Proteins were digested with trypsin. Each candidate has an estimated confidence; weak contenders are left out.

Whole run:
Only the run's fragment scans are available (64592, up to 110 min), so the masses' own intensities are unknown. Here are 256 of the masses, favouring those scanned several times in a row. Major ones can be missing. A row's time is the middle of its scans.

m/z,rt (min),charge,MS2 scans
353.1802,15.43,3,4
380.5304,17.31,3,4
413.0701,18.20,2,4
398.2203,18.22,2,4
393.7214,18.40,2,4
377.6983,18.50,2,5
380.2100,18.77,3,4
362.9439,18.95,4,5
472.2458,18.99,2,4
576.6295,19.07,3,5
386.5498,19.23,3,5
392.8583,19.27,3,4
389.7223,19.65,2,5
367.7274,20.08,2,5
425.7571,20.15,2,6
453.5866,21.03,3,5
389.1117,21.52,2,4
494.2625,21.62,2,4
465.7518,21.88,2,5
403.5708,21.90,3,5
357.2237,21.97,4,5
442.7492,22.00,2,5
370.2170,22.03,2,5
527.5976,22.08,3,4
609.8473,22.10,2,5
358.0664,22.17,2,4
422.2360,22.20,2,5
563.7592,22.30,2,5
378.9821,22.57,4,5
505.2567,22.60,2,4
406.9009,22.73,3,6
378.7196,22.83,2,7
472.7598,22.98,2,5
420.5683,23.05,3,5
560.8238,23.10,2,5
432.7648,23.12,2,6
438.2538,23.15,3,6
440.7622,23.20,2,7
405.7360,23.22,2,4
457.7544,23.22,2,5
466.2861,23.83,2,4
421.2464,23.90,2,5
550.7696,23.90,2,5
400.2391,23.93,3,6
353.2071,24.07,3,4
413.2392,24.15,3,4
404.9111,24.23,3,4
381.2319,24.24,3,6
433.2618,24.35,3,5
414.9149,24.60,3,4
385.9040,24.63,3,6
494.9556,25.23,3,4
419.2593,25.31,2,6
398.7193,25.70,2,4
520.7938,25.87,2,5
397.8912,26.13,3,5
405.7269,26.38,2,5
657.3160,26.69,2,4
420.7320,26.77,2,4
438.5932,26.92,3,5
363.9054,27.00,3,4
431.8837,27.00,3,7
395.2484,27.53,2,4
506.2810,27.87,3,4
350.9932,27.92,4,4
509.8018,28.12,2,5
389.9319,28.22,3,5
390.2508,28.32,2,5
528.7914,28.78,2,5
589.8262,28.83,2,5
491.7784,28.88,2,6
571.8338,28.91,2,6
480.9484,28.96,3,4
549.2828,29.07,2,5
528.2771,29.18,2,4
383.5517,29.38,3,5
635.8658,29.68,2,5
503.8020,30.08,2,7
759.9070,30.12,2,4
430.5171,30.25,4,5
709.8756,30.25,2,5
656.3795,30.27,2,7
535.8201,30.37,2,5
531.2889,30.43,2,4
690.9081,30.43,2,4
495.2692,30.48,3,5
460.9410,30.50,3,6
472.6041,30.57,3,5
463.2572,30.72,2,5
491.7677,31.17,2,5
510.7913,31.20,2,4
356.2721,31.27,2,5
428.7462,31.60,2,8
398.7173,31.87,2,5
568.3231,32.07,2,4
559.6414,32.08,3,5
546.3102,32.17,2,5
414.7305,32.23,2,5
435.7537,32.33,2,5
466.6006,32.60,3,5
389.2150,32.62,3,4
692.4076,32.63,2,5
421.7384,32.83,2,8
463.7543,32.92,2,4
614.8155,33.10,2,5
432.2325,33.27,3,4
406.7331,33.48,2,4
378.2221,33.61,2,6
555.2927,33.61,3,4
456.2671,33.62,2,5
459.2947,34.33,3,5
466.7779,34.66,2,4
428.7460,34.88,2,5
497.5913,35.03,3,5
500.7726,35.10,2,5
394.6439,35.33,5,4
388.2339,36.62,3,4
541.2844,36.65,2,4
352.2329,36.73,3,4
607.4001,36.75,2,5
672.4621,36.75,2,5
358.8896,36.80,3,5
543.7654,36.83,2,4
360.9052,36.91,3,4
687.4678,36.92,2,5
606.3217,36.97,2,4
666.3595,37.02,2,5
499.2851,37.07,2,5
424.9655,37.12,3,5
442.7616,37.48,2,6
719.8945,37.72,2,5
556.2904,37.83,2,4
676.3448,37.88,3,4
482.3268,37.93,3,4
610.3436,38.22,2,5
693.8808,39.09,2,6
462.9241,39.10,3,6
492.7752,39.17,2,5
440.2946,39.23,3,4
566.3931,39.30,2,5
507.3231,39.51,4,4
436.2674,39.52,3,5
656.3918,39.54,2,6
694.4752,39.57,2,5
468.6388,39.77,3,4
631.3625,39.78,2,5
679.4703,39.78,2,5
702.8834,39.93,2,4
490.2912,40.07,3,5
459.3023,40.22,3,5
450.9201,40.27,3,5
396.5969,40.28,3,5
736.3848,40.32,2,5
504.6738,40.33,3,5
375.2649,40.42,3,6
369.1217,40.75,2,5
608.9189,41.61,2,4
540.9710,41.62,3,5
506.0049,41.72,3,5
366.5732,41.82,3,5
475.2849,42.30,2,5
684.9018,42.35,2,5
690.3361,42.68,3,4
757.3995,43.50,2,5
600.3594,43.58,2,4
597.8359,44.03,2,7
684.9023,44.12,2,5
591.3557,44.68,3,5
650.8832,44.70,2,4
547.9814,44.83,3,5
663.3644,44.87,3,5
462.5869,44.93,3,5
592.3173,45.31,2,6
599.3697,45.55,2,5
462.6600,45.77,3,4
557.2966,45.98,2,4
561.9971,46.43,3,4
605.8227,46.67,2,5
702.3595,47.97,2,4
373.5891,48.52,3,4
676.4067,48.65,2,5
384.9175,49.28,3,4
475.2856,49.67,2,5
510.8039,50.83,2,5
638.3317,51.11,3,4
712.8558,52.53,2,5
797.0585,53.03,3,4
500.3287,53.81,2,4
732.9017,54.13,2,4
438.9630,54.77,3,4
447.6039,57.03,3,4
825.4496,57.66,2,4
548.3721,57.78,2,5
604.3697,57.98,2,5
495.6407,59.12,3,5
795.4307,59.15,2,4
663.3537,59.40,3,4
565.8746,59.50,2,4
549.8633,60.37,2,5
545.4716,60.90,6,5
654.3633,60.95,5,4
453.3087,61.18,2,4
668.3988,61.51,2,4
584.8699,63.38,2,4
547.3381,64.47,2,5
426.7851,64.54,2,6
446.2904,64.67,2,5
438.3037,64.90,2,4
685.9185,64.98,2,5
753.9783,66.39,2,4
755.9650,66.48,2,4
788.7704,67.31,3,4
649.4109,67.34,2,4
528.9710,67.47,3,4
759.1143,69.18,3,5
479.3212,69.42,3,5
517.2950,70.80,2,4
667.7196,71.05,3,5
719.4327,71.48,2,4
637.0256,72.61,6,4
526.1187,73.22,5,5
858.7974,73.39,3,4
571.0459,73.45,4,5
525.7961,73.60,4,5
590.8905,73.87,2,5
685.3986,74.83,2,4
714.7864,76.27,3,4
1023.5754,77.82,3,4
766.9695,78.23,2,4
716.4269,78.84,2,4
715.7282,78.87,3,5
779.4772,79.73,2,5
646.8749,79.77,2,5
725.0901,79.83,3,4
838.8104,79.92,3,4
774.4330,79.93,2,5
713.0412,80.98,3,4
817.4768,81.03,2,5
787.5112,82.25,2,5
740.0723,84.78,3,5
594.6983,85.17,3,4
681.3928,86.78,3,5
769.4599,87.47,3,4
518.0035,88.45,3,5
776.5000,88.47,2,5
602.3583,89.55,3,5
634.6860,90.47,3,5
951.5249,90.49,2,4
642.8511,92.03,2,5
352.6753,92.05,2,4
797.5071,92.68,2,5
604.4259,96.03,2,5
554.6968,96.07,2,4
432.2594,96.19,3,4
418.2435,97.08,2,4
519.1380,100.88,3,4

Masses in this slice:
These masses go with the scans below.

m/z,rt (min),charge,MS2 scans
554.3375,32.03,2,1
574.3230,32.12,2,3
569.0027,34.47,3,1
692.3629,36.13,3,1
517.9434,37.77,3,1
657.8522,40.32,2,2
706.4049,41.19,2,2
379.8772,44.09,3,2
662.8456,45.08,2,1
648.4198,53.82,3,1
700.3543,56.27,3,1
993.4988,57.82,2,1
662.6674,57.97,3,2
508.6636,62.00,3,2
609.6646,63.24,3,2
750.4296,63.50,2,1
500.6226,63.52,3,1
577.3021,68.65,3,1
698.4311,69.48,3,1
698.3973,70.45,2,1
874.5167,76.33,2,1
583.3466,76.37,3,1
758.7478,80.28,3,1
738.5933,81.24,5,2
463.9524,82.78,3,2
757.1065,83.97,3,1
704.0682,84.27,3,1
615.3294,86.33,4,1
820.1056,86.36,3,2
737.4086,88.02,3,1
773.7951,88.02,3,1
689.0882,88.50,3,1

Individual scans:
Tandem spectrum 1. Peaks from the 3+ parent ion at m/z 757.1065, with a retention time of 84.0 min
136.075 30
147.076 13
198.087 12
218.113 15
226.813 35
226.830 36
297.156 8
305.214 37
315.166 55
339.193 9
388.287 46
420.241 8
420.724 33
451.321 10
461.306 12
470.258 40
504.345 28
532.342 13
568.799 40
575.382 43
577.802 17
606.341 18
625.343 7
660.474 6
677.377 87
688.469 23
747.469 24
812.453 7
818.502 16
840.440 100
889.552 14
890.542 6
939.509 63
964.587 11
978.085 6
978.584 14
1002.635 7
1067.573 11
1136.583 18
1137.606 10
Identified fragments: 147.076 = y1; 218.113 = y2; 315.166 = y3; 747.469 = y4; 818.502 = y5; 1002.635 = y7; 420.241 = b1; 606.341 = b3; 677.377 = b4; 840.440 = b5; 939.509 = b6; 1067.573 = b7; 978.085 = b13++; 297.156 = y3-H2O; 1136.583 = b8-H2O; 504.345 = internal-AK[+304.2071]; 575.382 = internal-AAK[+304.2071]; 688.469 = internal-LAAK[+304.2071]; 136.075 = imm Y; 305.214 = intact tag; 978.584 = b13++ M+1
Peptide matches:
1) [+304.2071]-DSVAYVQSLLAAK[+304.2071]PAQ [99%]

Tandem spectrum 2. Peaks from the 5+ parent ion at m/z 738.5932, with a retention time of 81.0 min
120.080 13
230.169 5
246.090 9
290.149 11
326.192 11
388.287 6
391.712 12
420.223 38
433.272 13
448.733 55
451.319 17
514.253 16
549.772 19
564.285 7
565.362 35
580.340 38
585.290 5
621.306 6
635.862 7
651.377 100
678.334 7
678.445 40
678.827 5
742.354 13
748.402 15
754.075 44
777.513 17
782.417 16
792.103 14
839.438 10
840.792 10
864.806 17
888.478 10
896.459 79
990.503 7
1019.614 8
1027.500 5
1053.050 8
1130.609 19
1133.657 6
Identified fragments: 451.319 = y1; 565.362 = y2; 678.445 = y3; 777.513 = y4; 1019.614 = y6; 1133.657 = y7; 635.862 = y8++; 1130.609 = y14++; 754.075 = y14+++; 840.792 = y16+++; 433.272 = b2; 580.340 = b3; 651.377 = b4; 782.417 = b5; 839.438 = b6; 896.459 = b7; 1027.500 = b8; 246.090 = internal-MGG; 290.149 = internal-AFA; 990.503 = internal-PSK[+304.2071]DEE; 120.080 = imm F
Peptide matches:
1) [+304.2071]-GAFAMGGMAAFIPSK[+304.2071]DEEHNNQVLNK[+304.2071] [99%]

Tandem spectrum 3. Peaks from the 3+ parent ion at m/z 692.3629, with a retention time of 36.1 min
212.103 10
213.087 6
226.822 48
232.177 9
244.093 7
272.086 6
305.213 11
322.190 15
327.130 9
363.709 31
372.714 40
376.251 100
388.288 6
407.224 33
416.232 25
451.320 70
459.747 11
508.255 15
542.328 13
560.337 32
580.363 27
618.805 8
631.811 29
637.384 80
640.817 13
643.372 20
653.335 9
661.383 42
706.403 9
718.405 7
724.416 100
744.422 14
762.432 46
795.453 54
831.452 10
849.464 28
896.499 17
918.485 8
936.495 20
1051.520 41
Identified fragments: 451.320 = y1; 580.363 = y2; 637.384 = y3; 724.416 = y4; 795.453 = y5; 896.499 = y6; 376.251 = b1; 560.337 = b3; 661.383 = b4; 762.432 = b5; 849.464 = b6; 936.495 = b7; 1051.520 = b8; 706.403 = y4-H2O; 542.328 = b3-H2O; 643.372 = b4-H2O; 744.422 = b5-H2O; 831.452 = b6-H2O; 918.485 = b7-H2O; 244.093 = internal-DQ; 305.213 = intact tag
Peptide matches:
1) [+304.2071]-APSTTSSDQTASGEK[+304.2071] [99%]

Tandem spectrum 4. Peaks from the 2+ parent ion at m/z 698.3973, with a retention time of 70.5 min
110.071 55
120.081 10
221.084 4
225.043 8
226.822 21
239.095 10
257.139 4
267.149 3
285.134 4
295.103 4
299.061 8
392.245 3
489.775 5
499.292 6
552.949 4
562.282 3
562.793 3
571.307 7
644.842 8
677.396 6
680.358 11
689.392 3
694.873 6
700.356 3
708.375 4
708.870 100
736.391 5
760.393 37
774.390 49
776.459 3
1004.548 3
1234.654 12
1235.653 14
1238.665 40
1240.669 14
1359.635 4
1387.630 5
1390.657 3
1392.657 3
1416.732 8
Identified fragments: 1004.548 = y9; 392.245 = b1; 677.396 = b3; 776.459 = b4; 689.392 = p-H2O++
Peptide matches:
1) [+304.2071]-SWVVTLSGSR [30%]

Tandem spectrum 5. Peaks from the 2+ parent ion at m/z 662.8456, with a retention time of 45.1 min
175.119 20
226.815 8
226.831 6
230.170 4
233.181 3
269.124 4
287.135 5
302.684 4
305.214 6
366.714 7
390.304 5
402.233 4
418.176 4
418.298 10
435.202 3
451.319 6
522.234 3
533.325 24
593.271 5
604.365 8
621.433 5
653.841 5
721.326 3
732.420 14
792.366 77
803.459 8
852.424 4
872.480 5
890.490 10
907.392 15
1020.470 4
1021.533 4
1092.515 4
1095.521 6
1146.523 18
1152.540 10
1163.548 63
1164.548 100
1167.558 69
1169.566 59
Identified fragments: 175.119 = y1; 435.202 = y3; 522.234 = y4; 593.271 = y5; 721.326 = y6; 792.366 = y7; 907.392 = y8; 418.298 = b1; 533.325 = b2; 604.365 = b3; 732.420 = b4; 803.459 = b5; 890.490 = b6; 1021.533 = b7; 287.135 = y2-NH3; 418.176 = y3-NH3; 872.480 = b6-H2O; 390.304 = a1; 653.841 = p-H2O++; 305.214 = intact tag
Peptide matches:
1) [+304.2071]-LDAQASMER [99%]

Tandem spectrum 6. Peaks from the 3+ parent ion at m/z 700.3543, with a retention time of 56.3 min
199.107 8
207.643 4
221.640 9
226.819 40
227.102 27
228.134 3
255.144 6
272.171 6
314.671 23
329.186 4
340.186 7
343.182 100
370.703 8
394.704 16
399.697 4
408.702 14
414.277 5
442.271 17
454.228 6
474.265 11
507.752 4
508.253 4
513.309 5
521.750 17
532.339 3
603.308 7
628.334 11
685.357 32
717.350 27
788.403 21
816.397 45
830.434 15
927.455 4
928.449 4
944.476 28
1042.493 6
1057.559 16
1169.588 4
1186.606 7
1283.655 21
Identified fragments: 272.171 = y2; 474.265 = y4; 603.308 = y5; 717.350 = y6; 830.434 = y7; 944.476 = y8; 1057.559 = y9; 1186.606 = y10; 1283.655 = y11; 442.271 = b1; 221.640 = b1++; 513.309 = b2; 628.334 = b3; 314.671 = b3++; 685.357 = b4; 343.182 = b4++; 816.397 = b5; 408.702 = b5++; 1042.493 = b7; 521.750 = b7++; 255.144 = y2-NH3; 927.455 = y8-NH3; 399.697 = b5-H2O++; 414.277 = a1; 788.403 = a5; 199.107 = internal-TP; 227.102 = internal-PE; 228.134 = internal-IN; 340.186 = internal-PEI; 454.228 = internal-PEIN
Peptide matches:
1) [+304.2071]-HADGMPEININETTPR [99%]

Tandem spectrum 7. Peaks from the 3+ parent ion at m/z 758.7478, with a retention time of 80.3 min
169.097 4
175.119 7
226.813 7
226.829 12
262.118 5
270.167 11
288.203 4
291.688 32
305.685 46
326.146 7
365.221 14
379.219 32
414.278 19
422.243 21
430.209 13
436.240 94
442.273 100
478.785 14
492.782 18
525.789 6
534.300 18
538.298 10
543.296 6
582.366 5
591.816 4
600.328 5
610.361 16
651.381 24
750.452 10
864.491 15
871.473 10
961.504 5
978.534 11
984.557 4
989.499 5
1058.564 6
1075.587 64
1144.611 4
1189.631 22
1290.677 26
Identified fragments: 175.119 = y1; 288.203 = y2; 651.381 = y5; 750.452 = y6; 864.491 = y7; 978.534 = y8; 1075.587 = y9; 538.298 = y9++; 1189.631 = y10; 1290.677 = y11; 442.273 = b1; 270.167 = b2++; 610.361 = b3; 305.685 = b3++; 379.219 = b4++; 871.473 = b5; 436.240 = b5++; 984.557 = b6; 492.782 = b6++; 600.328 = b8++; 961.504 = y8-NH3; 1058.564 = y9-NH3; 534.300 = b7-H2O++; 591.816 = b8-NH3++; 414.278 = a1; 582.366 = a3; 169.097 = internal-PA; 262.118 = internal-FN; 326.146 = internal-NPN; 430.209 = internal-PAFN; 543.296 = internal-PAFNI
Peptide matches:
1) [+304.2071]-HPAFNITNPNNVYSLLR [99%]

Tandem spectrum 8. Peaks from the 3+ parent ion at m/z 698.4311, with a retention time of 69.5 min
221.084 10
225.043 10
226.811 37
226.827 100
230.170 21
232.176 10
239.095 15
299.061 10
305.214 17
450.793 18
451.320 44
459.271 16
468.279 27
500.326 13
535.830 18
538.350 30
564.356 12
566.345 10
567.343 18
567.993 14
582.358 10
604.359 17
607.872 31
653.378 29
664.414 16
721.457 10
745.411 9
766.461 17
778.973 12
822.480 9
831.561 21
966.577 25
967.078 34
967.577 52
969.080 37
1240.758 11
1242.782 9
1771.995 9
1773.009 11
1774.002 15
Identified fragments: 451.320 = y1; 538.350 = y2; 653.378 = y3; 766.461 = y4; 966.577 = y6; 450.793 = b2++; 500.326 = b3++; 564.356 = b4++; 607.872 = b5++; 664.414 = b6++; 305.214 = intact tag
Peptide matches:
1) [+304.2071]-K[+304.2071]YVQSLIDSK[+304.2071] [99%]

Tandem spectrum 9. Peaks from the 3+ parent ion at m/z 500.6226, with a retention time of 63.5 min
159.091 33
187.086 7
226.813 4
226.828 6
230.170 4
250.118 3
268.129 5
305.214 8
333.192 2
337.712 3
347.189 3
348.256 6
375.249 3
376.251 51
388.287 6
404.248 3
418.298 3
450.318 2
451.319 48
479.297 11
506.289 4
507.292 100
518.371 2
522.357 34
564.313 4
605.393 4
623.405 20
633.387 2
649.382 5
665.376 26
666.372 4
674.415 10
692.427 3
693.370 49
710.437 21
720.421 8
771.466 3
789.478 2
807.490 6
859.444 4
Identified fragments: 451.319 = y1; 522.357 = y2; 623.405 = y3; 710.437 = y4; 807.490 = y5; 404.248 = y5++; 376.251 = b1; 507.292 = b2; 693.370 = b3; 605.393 = y3-H2O; 692.427 = y4-H2O; 789.478 = y5-H2O; 859.444 = b5-H2O; 348.256 = a1; 479.297 = a2; 665.376 = a3; 159.091 = imm W; 305.214 = intact tag
Peptide matches:
1) [+304.2071]-AMWPSTAK[+304.2071] [99%]

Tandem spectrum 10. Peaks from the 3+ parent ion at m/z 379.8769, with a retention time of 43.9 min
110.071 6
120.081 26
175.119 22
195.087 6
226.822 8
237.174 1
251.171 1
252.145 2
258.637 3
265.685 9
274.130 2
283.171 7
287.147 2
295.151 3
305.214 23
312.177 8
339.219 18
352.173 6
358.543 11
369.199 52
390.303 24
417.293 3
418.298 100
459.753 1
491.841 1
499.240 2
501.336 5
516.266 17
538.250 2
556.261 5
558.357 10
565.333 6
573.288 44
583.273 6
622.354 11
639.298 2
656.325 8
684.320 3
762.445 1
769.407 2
Identified fragments: 175.119 = y1; 312.177 = y2; 369.199 = y3; 516.266 = y4; 258.637 = y4++; 573.288 = y5; 287.147 = y5++; 418.298 = b1; 565.333 = b2; 622.354 = b3; 295.151 = y2-NH3; 352.173 = y3-NH3; 499.240 = y4-NH3; 556.261 = y5-NH3; 656.325 = y6-CH4SO; 501.336 = b2-CH4SO; 558.357 = b3-CH4SO; 762.445 = b5-CH4SO; 390.303 = a1; 358.543 = p-CH4SO+++; 195.087 = internal-GH; 110.071 = imm H; 120.081 = imm F; 305.214 = intact tag
Peptide matches:
1) [+304.2071]-LM[+15.9949]GFGHR [99%]

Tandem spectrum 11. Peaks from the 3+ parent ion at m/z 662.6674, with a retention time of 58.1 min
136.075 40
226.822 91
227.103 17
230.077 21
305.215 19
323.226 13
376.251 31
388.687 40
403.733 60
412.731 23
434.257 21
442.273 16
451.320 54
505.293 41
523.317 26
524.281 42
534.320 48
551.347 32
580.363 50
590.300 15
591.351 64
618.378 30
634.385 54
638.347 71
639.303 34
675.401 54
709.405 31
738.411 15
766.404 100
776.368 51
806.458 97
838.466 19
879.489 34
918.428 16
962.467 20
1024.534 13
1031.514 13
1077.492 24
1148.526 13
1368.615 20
Identified fragments: 524.281 = y4; 639.303 = y5; 776.368 = y6; 388.687 = y6++; 962.467 = y8; 1077.492 = y9; 1148.526 = y10; 1368.615 = y12; 434.257 = b1; 505.293 = b2; 618.378 = b3; 675.401 = b4; 838.466 = b5; 1024.534 = b7; 136.075 = imm Y; 305.215 = intact tag
Peptide matches:
1) [+304.2071]-EAIGYADSVHDYVSR [99%]

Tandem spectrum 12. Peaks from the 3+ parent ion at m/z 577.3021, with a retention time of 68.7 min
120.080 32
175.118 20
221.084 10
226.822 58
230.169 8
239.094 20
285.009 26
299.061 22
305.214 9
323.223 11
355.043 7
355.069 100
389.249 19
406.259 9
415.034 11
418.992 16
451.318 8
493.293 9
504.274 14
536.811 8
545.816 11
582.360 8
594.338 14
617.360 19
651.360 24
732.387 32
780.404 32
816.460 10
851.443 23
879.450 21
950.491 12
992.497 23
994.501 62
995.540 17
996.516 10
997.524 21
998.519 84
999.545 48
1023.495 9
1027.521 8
Identified fragments: 175.118 = y1; 389.249 = y3; 504.274 = y4; 617.360 = y5; 732.387 = y6; 879.450 = y7; 950.491 = y8; 406.259 = b1; 493.293 = b2; 594.338 = b3; 651.360 = b4; 780.404 = b5; 851.443 = b6; 120.080 = imm F; 305.214 = intact tag
Peptide matches:
1) [+304.2071]-TSTGEAFDLDTLR [99%]

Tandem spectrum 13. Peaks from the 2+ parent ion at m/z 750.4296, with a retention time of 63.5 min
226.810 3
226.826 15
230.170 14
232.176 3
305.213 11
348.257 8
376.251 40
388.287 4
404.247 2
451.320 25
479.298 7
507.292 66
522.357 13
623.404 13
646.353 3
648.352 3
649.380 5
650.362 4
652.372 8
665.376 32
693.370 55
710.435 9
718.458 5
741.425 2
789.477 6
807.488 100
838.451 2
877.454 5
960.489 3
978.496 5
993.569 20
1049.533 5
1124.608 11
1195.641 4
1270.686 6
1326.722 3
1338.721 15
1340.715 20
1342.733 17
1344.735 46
The same neutral mass as scan 9, in a different charge state and at about the same time. The peaks in common include that scan's b2, b3, y1, y2, y3, y4, y5 and y5++.
Identified fragments: 451.320 = y1; 522.357 = y2; 623.404 = y3; 710.435 = y4; 807.488 = y5; 404.247 = y5++; 993.569 = y6; 1124.608 = y7; 376.251 = b1; 507.292 = b2; 693.370 = b3; 877.454 = b5; 978.496 = b6; 1049.533 = b7; 789.477 = y5-H2O; 960.489 = b6-H2O; 348.257 = a1; 479.298 = a2; 665.376 = a3; 741.425 = p-H2O++; 305.213 = intact tag
Peptide matches:
1) [+304.2071]-AMWPSTAK[+304.2071] [99%]

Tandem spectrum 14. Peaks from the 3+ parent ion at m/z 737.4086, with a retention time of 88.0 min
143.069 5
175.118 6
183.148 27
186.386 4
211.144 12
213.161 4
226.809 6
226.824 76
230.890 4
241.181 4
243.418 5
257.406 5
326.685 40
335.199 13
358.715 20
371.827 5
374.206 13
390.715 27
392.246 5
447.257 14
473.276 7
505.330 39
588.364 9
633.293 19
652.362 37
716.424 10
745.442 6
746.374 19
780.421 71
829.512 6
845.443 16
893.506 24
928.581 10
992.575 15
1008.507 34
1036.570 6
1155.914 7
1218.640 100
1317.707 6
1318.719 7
Identified fragments: 175.118 = y1; 633.293 = y6; 746.374 = y7; 845.443 = y8; 1008.507 = y9; 1218.640 = y11; 1317.707 = y12; 392.246 = b1; 505.330 = b2; 652.362 = b3; 780.421 = b4; 893.506 = b5; 992.575 = b6; 588.364 = b3-CH4SO; 716.424 = b4-CH4SO; 829.512 = b5-CH4SO; 928.581 = b6-CH4SO; 183.148 = internal-PI-CO; 211.144 = internal-PI; 213.161 = internal-LV; 374.206 = internal-PIY; 473.276 = internal-VPIY; 1318.719 = y12 M+1
Peptide matches:
1) [+304.2071]-SLM[+15.9949]QLVPIYVLSANGER [99%]

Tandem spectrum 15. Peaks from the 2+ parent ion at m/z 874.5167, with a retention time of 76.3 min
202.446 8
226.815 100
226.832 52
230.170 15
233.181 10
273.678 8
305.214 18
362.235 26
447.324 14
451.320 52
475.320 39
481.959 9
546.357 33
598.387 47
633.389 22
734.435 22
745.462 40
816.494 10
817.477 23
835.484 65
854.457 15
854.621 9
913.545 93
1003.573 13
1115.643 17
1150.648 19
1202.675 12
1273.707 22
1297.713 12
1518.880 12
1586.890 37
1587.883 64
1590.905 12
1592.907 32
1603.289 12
Identified fragments: 451.320 = y1; 598.387 = y2; 745.462 = y3; 816.494 = y4; 913.545 = y5; 1115.643 = y7; 1202.675 = y8; 1273.707 = y9; 362.235 = b1; 475.320 = b2; 546.357 = b3; 633.389 = b4; 734.435 = b5; 835.484 = b6; 1003.573 = b8; 1150.648 = b9; 1297.713 = b10; 817.477 = b6-H2O; 447.324 = a2; 305.214 = intact tag
Peptide matches:
1) [+304.2071]-GIASTTPAFFK[+304.2071] [99%]

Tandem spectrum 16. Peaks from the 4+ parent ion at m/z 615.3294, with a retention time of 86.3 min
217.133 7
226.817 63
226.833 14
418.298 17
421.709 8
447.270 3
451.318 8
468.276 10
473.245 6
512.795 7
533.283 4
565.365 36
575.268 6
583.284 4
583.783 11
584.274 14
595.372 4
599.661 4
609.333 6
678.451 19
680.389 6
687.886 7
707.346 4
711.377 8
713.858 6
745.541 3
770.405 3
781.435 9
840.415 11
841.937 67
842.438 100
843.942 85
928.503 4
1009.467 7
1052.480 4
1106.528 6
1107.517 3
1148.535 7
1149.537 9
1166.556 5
Identified fragments: 451.318 = y1; 595.372 = y3; 781.435 = y5; 928.503 = y6; 533.283 = y7++; 687.886 = y10++; 468.276 = b1; 711.377 = b3; 840.415 = b4
Peptide matches:
1) [+304.2071]-YWGEPFPIVHFADGSK[+304.2071] [90%]

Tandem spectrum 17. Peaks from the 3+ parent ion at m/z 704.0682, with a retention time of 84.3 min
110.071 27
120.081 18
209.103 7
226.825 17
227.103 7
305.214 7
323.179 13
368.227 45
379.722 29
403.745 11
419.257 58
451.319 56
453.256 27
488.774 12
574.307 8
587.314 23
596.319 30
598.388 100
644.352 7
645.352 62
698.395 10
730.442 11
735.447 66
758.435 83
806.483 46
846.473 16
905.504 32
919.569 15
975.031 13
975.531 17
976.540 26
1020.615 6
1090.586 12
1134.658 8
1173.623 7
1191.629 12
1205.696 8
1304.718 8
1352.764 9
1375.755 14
Identified fragments: 451.319 = y1; 598.388 = y2; 735.447 = y3; 368.227 = y3++; 806.483 = y4; 403.745 = y4++; 919.569 = y5; 1020.615 = y6; 1134.658 = y7; 1205.696 = y8; 1352.764 = y9; 846.473 = y12++; 419.257 = b1; 645.352 = b3; 758.435 = b4; 905.504 = b5; 976.540 = b6; 1090.586 = b7; 1191.629 = b8; 1304.718 = b9; 1375.755 = b10; 1173.623 = b8-H2O; 730.442 = a4; 698.395 = p-NH3+++; 209.103 = internal-AH; 227.103 = internal-PE; 110.071 = imm H; 120.081 = imm F; 305.214 = intact tag
Peptide matches:
1) [+304.2071]-NPEIFANTLAHFK[+304.2071] [99%]

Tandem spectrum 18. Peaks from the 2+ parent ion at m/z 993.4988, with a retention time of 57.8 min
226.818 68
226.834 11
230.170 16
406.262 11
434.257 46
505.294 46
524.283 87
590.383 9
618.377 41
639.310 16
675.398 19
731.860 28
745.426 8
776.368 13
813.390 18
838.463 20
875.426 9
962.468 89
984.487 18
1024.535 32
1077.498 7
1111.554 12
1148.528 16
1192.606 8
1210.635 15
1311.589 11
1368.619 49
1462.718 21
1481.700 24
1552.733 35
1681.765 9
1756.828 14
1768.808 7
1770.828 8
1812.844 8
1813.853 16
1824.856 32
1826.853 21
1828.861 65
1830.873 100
Same neutral mass as scan 11, in a different charge state and at about the same time. Recurring here: that scan's b7, y4, y5, y6, y8, y9, y10 and y12.
Identified fragments: 524.283 = y4; 639.310 = y5; 776.368 = y6; 875.426 = y7; 962.468 = y8; 1077.498 = y9; 1148.528 = y10; 1311.589 = y11; 1368.619 = y12; 1481.700 = y13; 1552.733 = y14; 434.257 = b1; 505.294 = b2; 618.377 = b3; 675.398 = b4; 838.463 = b5; 1024.535 = b7; 1111.554 = b8; 1210.635 = b9; 1462.718 = b11; 731.860 = b11++; 813.390 = b12++; 1192.606 = b9-H2O; 406.262 = a1; 590.383 = a3; 984.487 = p-H2O++
Peptide matches:
1) [+304.2071]-EAIGYADSVHDYVSR [99%]

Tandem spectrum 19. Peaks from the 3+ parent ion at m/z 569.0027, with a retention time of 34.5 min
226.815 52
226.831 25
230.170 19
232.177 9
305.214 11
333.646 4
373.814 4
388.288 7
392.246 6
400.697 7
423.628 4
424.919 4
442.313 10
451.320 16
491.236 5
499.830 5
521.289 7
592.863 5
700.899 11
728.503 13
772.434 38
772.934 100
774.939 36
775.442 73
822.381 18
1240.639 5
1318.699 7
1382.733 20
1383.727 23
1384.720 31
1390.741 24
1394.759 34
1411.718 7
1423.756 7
Identified fragments: 451.320 = y1; 442.313 = y2++; 499.830 = y3++; 592.863 = y5++; 392.246 = b1; 521.289 = b2; 822.381 = b5; 305.214 = intact tag
Peptide matches:
1) [+304.2071]-SEGEDK[+304.2071]K[+304.2071] [90%]

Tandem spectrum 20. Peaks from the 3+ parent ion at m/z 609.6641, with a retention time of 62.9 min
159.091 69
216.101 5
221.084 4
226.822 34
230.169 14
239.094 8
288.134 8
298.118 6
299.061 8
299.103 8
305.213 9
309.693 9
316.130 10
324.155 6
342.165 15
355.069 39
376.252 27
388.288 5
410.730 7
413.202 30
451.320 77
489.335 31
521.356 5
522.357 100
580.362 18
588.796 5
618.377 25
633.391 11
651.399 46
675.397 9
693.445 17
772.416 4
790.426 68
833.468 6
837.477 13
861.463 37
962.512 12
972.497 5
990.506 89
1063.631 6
Identified fragments: 451.320 = y1; 522.357 = y2; 651.399 = y3; 837.477 = y4; 376.252 = b1; 489.335 = b2; 618.377 = b3; 675.397 = b4; 790.426 = b5; 861.463 = b6; 990.506 = b7; 633.391 = y3-H2O; 410.730 = y4-NH3++; 772.416 = b5-H2O; 972.497 = b7-H2O; 833.468 = a6; 962.512 = a7; 288.134 = internal-EW-CO; 298.118 = internal-EW-H2O; 316.130 = internal-EW; 159.091 = imm W; 305.213 = intact tag
Peptide matches:
1) [+304.2071]-ALEGDAEWEAK[+304.2071] [99%]

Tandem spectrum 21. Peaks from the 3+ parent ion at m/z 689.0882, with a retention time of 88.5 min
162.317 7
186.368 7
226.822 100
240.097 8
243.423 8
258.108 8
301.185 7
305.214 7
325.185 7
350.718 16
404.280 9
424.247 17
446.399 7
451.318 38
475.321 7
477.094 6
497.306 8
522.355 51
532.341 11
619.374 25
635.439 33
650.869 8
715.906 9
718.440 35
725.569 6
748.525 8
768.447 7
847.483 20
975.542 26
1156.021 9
Identified fragments: 451.318 = y1; 522.355 = y2; 635.439 = y3; 748.525 = y4; 532.341 = b2; 619.374 = b3; 718.440 = b4; 847.483 = b5; 975.542 = b6; 240.097 = internal-EQ-H2O; 258.108 = internal-EQ; 305.214 = intact tag
Peptide matches:
1) [+304.2071]-NLSVEQLTQLIAK[+304.2071] [99%]

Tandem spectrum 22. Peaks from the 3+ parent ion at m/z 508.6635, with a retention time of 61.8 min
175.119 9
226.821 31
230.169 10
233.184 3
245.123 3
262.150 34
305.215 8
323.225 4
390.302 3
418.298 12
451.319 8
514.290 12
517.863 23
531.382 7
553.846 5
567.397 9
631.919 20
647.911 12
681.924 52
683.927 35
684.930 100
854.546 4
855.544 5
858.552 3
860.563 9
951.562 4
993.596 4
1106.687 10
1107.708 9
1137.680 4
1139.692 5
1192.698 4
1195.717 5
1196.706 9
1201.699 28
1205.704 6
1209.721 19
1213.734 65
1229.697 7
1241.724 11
Identified fragments: 175.119 = y1; 262.150 = y2; 993.596 = y6; 1106.687 = y7; 553.846 = y7++; 418.298 = b1; 531.382 = b2; 517.863 = b4++; 567.397 = b5++; 631.919 = b6++; 245.123 = y2-NH3; 390.302 = a1; 305.215 = intact tag
Peptide matches:
1) [+304.2071]-ILAK[+304.2071]VESR [99%]

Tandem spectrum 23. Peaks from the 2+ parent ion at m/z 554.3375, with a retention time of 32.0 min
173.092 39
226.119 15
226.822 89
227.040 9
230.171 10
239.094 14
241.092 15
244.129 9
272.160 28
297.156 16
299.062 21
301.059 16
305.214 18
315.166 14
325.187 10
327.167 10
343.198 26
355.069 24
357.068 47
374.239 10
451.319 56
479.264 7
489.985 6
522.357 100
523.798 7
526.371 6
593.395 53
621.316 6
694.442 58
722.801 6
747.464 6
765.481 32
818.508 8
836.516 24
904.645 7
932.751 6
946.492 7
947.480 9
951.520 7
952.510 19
Identified fragments: 451.319 = y1; 522.357 = y2; 593.395 = y3; 694.442 = y4; 765.481 = y5; 836.516 = y6; 173.092 = b2; 272.160 = b3; 343.198 = b4; 747.464 = y5-H2O; 374.239 = y5-H2O++; 818.508 = y6-H2O; 325.187 = b4-H2O; 226.119 = internal-AAT-H2O; 244.129 = internal-AAT; 315.166 = internal-AATA; 305.214 = intact tag
Peptide matches:
1) TAVAATAAK[+304.2071] [99%]

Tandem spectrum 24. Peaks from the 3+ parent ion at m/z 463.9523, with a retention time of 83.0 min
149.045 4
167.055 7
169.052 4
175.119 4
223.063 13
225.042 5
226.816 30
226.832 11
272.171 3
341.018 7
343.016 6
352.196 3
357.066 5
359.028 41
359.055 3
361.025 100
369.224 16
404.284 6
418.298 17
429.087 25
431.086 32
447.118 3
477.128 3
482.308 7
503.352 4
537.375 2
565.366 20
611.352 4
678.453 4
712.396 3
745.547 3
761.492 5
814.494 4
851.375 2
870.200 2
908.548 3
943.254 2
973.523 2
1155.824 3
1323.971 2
Identified fragments: 175.119 = y1; 272.171 = y2; 369.224 = y3; 482.308 = y4; 611.352 = y5; 712.396 = y6; 418.298 = b1; 565.366 = b2; 678.453 = b3; 908.548 = b5; 352.196 = y3-NH3; 761.492 = b4-H2O; 537.375 = a2
Peptide matches:
1) [+304.2071]-LFLTEIPPR [99%]

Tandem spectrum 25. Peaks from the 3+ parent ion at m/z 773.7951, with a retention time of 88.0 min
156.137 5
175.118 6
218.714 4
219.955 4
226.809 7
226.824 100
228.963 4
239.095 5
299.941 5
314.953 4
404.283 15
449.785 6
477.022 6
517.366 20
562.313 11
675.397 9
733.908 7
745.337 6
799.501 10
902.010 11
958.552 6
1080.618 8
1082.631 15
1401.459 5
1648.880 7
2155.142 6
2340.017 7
Identified fragments: 175.118 = y1; 902.010 = y13++; 958.552 = y14++; 404.283 = b1; 517.366 = b2; 799.501 = b5
Peptide matches:
1) [+304.2071]-VLPGQVMVELIK[+304.2071]NDR [90%]

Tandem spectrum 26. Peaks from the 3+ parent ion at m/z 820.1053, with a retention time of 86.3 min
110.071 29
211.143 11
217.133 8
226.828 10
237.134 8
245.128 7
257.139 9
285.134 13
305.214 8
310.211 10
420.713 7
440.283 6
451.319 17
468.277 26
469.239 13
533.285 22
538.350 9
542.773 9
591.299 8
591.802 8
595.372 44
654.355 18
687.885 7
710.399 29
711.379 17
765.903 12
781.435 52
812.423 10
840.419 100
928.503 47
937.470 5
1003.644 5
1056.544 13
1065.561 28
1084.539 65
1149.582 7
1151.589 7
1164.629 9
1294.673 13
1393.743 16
Same neutral mass as scan 16, at another charge and at about the same time. The peaks in common include scan 16's b3, b4, y1, y3, y5, y6, y7++ and y10++.
Identified fragments: 451.319 = y1; 538.350 = y2; 595.372 = y3; 710.399 = y4; 781.435 = y5; 928.503 = y6; 1065.561 = y7; 533.285 = y7++; 1164.629 = y8; 687.885 = y10++; 468.277 = b1; 654.355 = b2; 711.379 = b3; 840.419 = b4; 937.470 = b5; 1084.539 = b6; 1294.673 = b8; 1393.743 = b9; 765.903 = b10++; 440.283 = a1; 812.423 = a4; 1056.544 = a6; 211.143 = internal-PI; 217.133 = internal-PF-CO; 237.134 = internal-VH; 245.128 = internal-PF; 257.139 = internal-HF-CO; 285.134 = internal-HF; 310.211 = internal-PIV; 110.071 = imm H; 305.214 = intact tag
Peptide matches:
1) [+304.2071]-YWGEPFPIVHFADGSK[+304.2071] [99%]

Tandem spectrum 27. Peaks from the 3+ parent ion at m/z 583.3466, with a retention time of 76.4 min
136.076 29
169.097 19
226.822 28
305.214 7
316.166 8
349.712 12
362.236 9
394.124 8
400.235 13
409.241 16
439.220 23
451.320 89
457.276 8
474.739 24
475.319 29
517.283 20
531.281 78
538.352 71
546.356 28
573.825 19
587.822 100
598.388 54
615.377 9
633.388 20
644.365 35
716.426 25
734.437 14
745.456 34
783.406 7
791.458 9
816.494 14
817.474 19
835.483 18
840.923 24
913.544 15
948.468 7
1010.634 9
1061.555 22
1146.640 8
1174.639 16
Same neutral mass as scan 15, at another charge and at about the same time. Recurring here: scan 15's b4, b5, b6, y1, y2, y3, y4 and y5.
Identified fragments: 451.320 = y1; 598.388 = y2; 745.456 = y3; 816.494 = y4; 913.544 = y5; 457.276 = y5++; 362.236 = b1; 475.319 = b2; 546.356 = b3; 633.388 = b4; 734.437 = b5; 835.483 = b6; 400.235 = y4-NH3++; 615.377 = b4-H2O; 716.426 = b5-H2O; 817.474 = b6-H2O; 316.166 = internal-PAF; 305.214 = intact tag
Peptide matches:
1) [+304.2071]-GIASTTPAFFK[+304.2071] [99%]

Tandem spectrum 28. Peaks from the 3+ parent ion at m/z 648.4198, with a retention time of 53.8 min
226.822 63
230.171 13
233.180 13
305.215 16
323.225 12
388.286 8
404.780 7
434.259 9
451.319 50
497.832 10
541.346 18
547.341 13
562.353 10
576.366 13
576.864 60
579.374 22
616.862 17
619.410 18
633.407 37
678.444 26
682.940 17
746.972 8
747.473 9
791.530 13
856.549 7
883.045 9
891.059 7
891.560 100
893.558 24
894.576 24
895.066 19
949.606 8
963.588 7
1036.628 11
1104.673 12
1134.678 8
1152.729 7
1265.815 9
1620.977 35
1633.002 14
Identified fragments: 451.319 = y1; 579.374 = y2; 678.444 = y3; 791.530 = y4; 949.606 = y6; 1036.628 = y7; 404.780 = b2++; 497.832 = b4++; 541.346 = b5++; 1152.729 = b6; 576.864 = b6++; 1265.815 = b7; 633.407 = b7++; 682.940 = b8++; 746.972 = b9++; 562.353 = y2-NH3; 619.410 = internal-K[+304.2071]VS; 305.215 = intact tag; 747.473 = b9++ M+1
Peptide matches:
1) [+304.2071]-AK[+304.2071]VSSAIVQK[+304.2071] [99%]

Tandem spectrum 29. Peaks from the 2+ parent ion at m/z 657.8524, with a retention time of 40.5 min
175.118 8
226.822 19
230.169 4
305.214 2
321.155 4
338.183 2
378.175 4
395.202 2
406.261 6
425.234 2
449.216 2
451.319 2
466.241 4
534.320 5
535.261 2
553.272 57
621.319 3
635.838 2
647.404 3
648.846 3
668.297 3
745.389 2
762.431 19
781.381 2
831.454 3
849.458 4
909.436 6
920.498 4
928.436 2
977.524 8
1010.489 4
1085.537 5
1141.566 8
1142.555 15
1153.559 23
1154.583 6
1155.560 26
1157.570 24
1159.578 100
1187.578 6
Identified fragments: 175.118 = y1; 338.183 = y2; 395.202 = y3; 466.241 = y4; 553.272 = y5; 668.297 = y6; 781.381 = y7; 909.436 = y8; 406.261 = b1; 534.320 = b2; 647.404 = b3; 762.431 = b4; 849.458 = b5; 920.498 = b6; 977.524 = b7; 321.155 = y2-NH3; 378.175 = y3-NH3; 449.216 = y4-NH3; 535.261 = y5-H2O; 831.454 = b5-H2O; 648.846 = p-H2O++; 305.214 = intact tag
Peptide matches:
1) [+304.2071]-TQLDSAGYR [99%]

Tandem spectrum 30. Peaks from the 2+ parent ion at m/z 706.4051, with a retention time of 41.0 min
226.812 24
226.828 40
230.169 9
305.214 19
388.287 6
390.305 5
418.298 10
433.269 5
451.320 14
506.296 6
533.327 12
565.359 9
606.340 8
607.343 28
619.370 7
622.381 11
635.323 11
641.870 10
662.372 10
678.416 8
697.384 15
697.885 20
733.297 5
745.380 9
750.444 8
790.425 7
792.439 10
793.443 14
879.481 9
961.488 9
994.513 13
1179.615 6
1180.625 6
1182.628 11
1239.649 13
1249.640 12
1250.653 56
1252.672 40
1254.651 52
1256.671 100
Identified fragments: 451.320 = y1; 565.359 = y2; 622.381 = y3; 750.444 = y4; 879.481 = y5; 994.513 = y6; 418.298 = b1; 533.327 = b2; 662.372 = b3; 790.425 = b4; 961.488 = b6; 390.305 = a1; 697.885 = p-NH3++; 305.214 = intact tag
Peptide matches:
1) [+304.2071]-IDEQGNK[+304.2071] [99%]

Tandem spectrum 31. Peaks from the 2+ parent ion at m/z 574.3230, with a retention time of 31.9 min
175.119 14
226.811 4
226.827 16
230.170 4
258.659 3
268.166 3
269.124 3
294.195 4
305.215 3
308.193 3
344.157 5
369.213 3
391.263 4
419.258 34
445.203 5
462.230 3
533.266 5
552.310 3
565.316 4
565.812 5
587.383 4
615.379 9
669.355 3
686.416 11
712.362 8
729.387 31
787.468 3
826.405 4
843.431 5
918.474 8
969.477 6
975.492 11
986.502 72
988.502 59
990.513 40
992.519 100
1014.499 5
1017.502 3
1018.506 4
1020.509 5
Identified fragments: 175.119 = y1; 462.230 = y4; 533.266 = y5; 729.387 = y7; 419.258 = b1; 615.379 = b3; 686.416 = b4; 787.468 = b5; 344.157 = y3-NH3; 445.203 = y4-NH3; 712.362 = y7-NH3; 391.263 = a1; 587.383 = a3; 565.316 = p-H2O++; 565.812 = p-NH3++; 268.166 = internal-PVA; 369.213 = internal-PVAT; 305.215 = intact tag
Peptide matches:
1) [+304.2071]-NPVATGER [99%]

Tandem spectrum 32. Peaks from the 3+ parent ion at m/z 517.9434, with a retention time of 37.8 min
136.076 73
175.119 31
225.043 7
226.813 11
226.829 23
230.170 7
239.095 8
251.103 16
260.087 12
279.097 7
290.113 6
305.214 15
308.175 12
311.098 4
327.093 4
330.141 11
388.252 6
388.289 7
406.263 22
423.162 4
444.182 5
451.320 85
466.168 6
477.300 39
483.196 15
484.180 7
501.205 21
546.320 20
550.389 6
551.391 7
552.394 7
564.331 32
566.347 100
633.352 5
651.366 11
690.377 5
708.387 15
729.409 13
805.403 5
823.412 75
Identified fragments: 451.320 = y1; 566.347 = y2; 729.409 = y3; 406.263 = b1; 477.300 = b2; 564.331 = b3; 651.366 = b4; 708.387 = b5; 823.412 = b6; 546.320 = b3-H2O; 633.352 = b4-H2O; 690.377 = b5-H2O; 805.403 = b6-H2O; 251.103 = internal-DY-CO; 260.087 = internal-SGD; 279.097 = internal-DY; 136.076 = imm Y; 305.214 = intact tag
Peptide matches:
1) [+304.2071]-TASSGDYN[+0.9840]K[+304.2071] [99%]

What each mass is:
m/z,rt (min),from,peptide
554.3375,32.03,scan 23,TAVAATAAK[+304.2071]
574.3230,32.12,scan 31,[+304.2071]-NPVATGER
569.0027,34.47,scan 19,[+304.2071]-SEGEDK[+304.2071]K[+304.2071]
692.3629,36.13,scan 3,[+304.2071]-APSTTSSDQTASGEK[+304.2071]
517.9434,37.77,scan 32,[+304.2071]-TASSGDYN[+0.9840]K[+304.2071]
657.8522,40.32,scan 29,[+304.2071]-TQLDSAGYR
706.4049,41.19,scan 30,[+304.2071]-IDEQGNK[+304.2071]
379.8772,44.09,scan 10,[+304.2071]-LM[+15.9949]GFGHR
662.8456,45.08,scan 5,[+304.2071]-LDAQASMER
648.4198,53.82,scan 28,[+304.2071]-AK[+304.2071]VSSAIVQK[+304.2071]
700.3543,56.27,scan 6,[+304.2071]-HADGMPEININETTPR
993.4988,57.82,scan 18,[+304.2071]-EAIGYADSVHDYVSR
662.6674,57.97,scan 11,[+304.2071]-EAIGYADSVHDYVSR
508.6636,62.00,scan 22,[+304.2071]-ILAK[+304.2071]VESR
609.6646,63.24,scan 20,[+304.2071]-ALEGDAEWEAK[+304.2071]
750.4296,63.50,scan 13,[+304.2071]-AMWPSTAK[+304.2071]
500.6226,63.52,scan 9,[+304.2071]-AMWPSTAK[+304.2071]
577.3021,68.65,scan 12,[+304.2071]-TSTGEAFDLDTLR
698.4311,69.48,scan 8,[+304.2071]-K[+304.2071]YVQSLIDSK[+304.2071]
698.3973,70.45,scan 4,[+304.2071]-SWVVTLSGSR (only a guess)
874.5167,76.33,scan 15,[+304.2071]-GIASTTPAFFK[+304.2071]
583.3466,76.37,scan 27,[+304.2071]-GIASTTPAFFK[+304.2071]
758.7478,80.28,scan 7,[+304.2071]-HPAFNITNPNNVYSLLR
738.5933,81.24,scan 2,[+304.2071]-GAFAMGGMAAFIPSK[+304.2071]DEEHNNQVLNK[+304.2071]
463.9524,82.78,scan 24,[+304.2071]-LFLTEIPPR
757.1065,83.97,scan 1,[+304.2071]-DSVAYVQSLLAAK[+304.2071]PAQ
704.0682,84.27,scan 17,[+304.2071]-NPEIFANTLAHFK[+304.2071]
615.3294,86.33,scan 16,[+304.2071]-YWGEPFPIVHFADGSK[+304.2071]
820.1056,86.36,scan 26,[+304.2071]-YWGEPFPIVHFADGSK[+304.2071]
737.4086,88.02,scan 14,[+304.2071]-SLM[+15.9949]QLVPIYVLSANGER
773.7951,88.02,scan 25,[+304.2071]-VLPGQVMVELIK[+304.2071]NDR
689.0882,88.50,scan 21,[+304.2071]-NLSVEQLTQLIAK[+304.2071]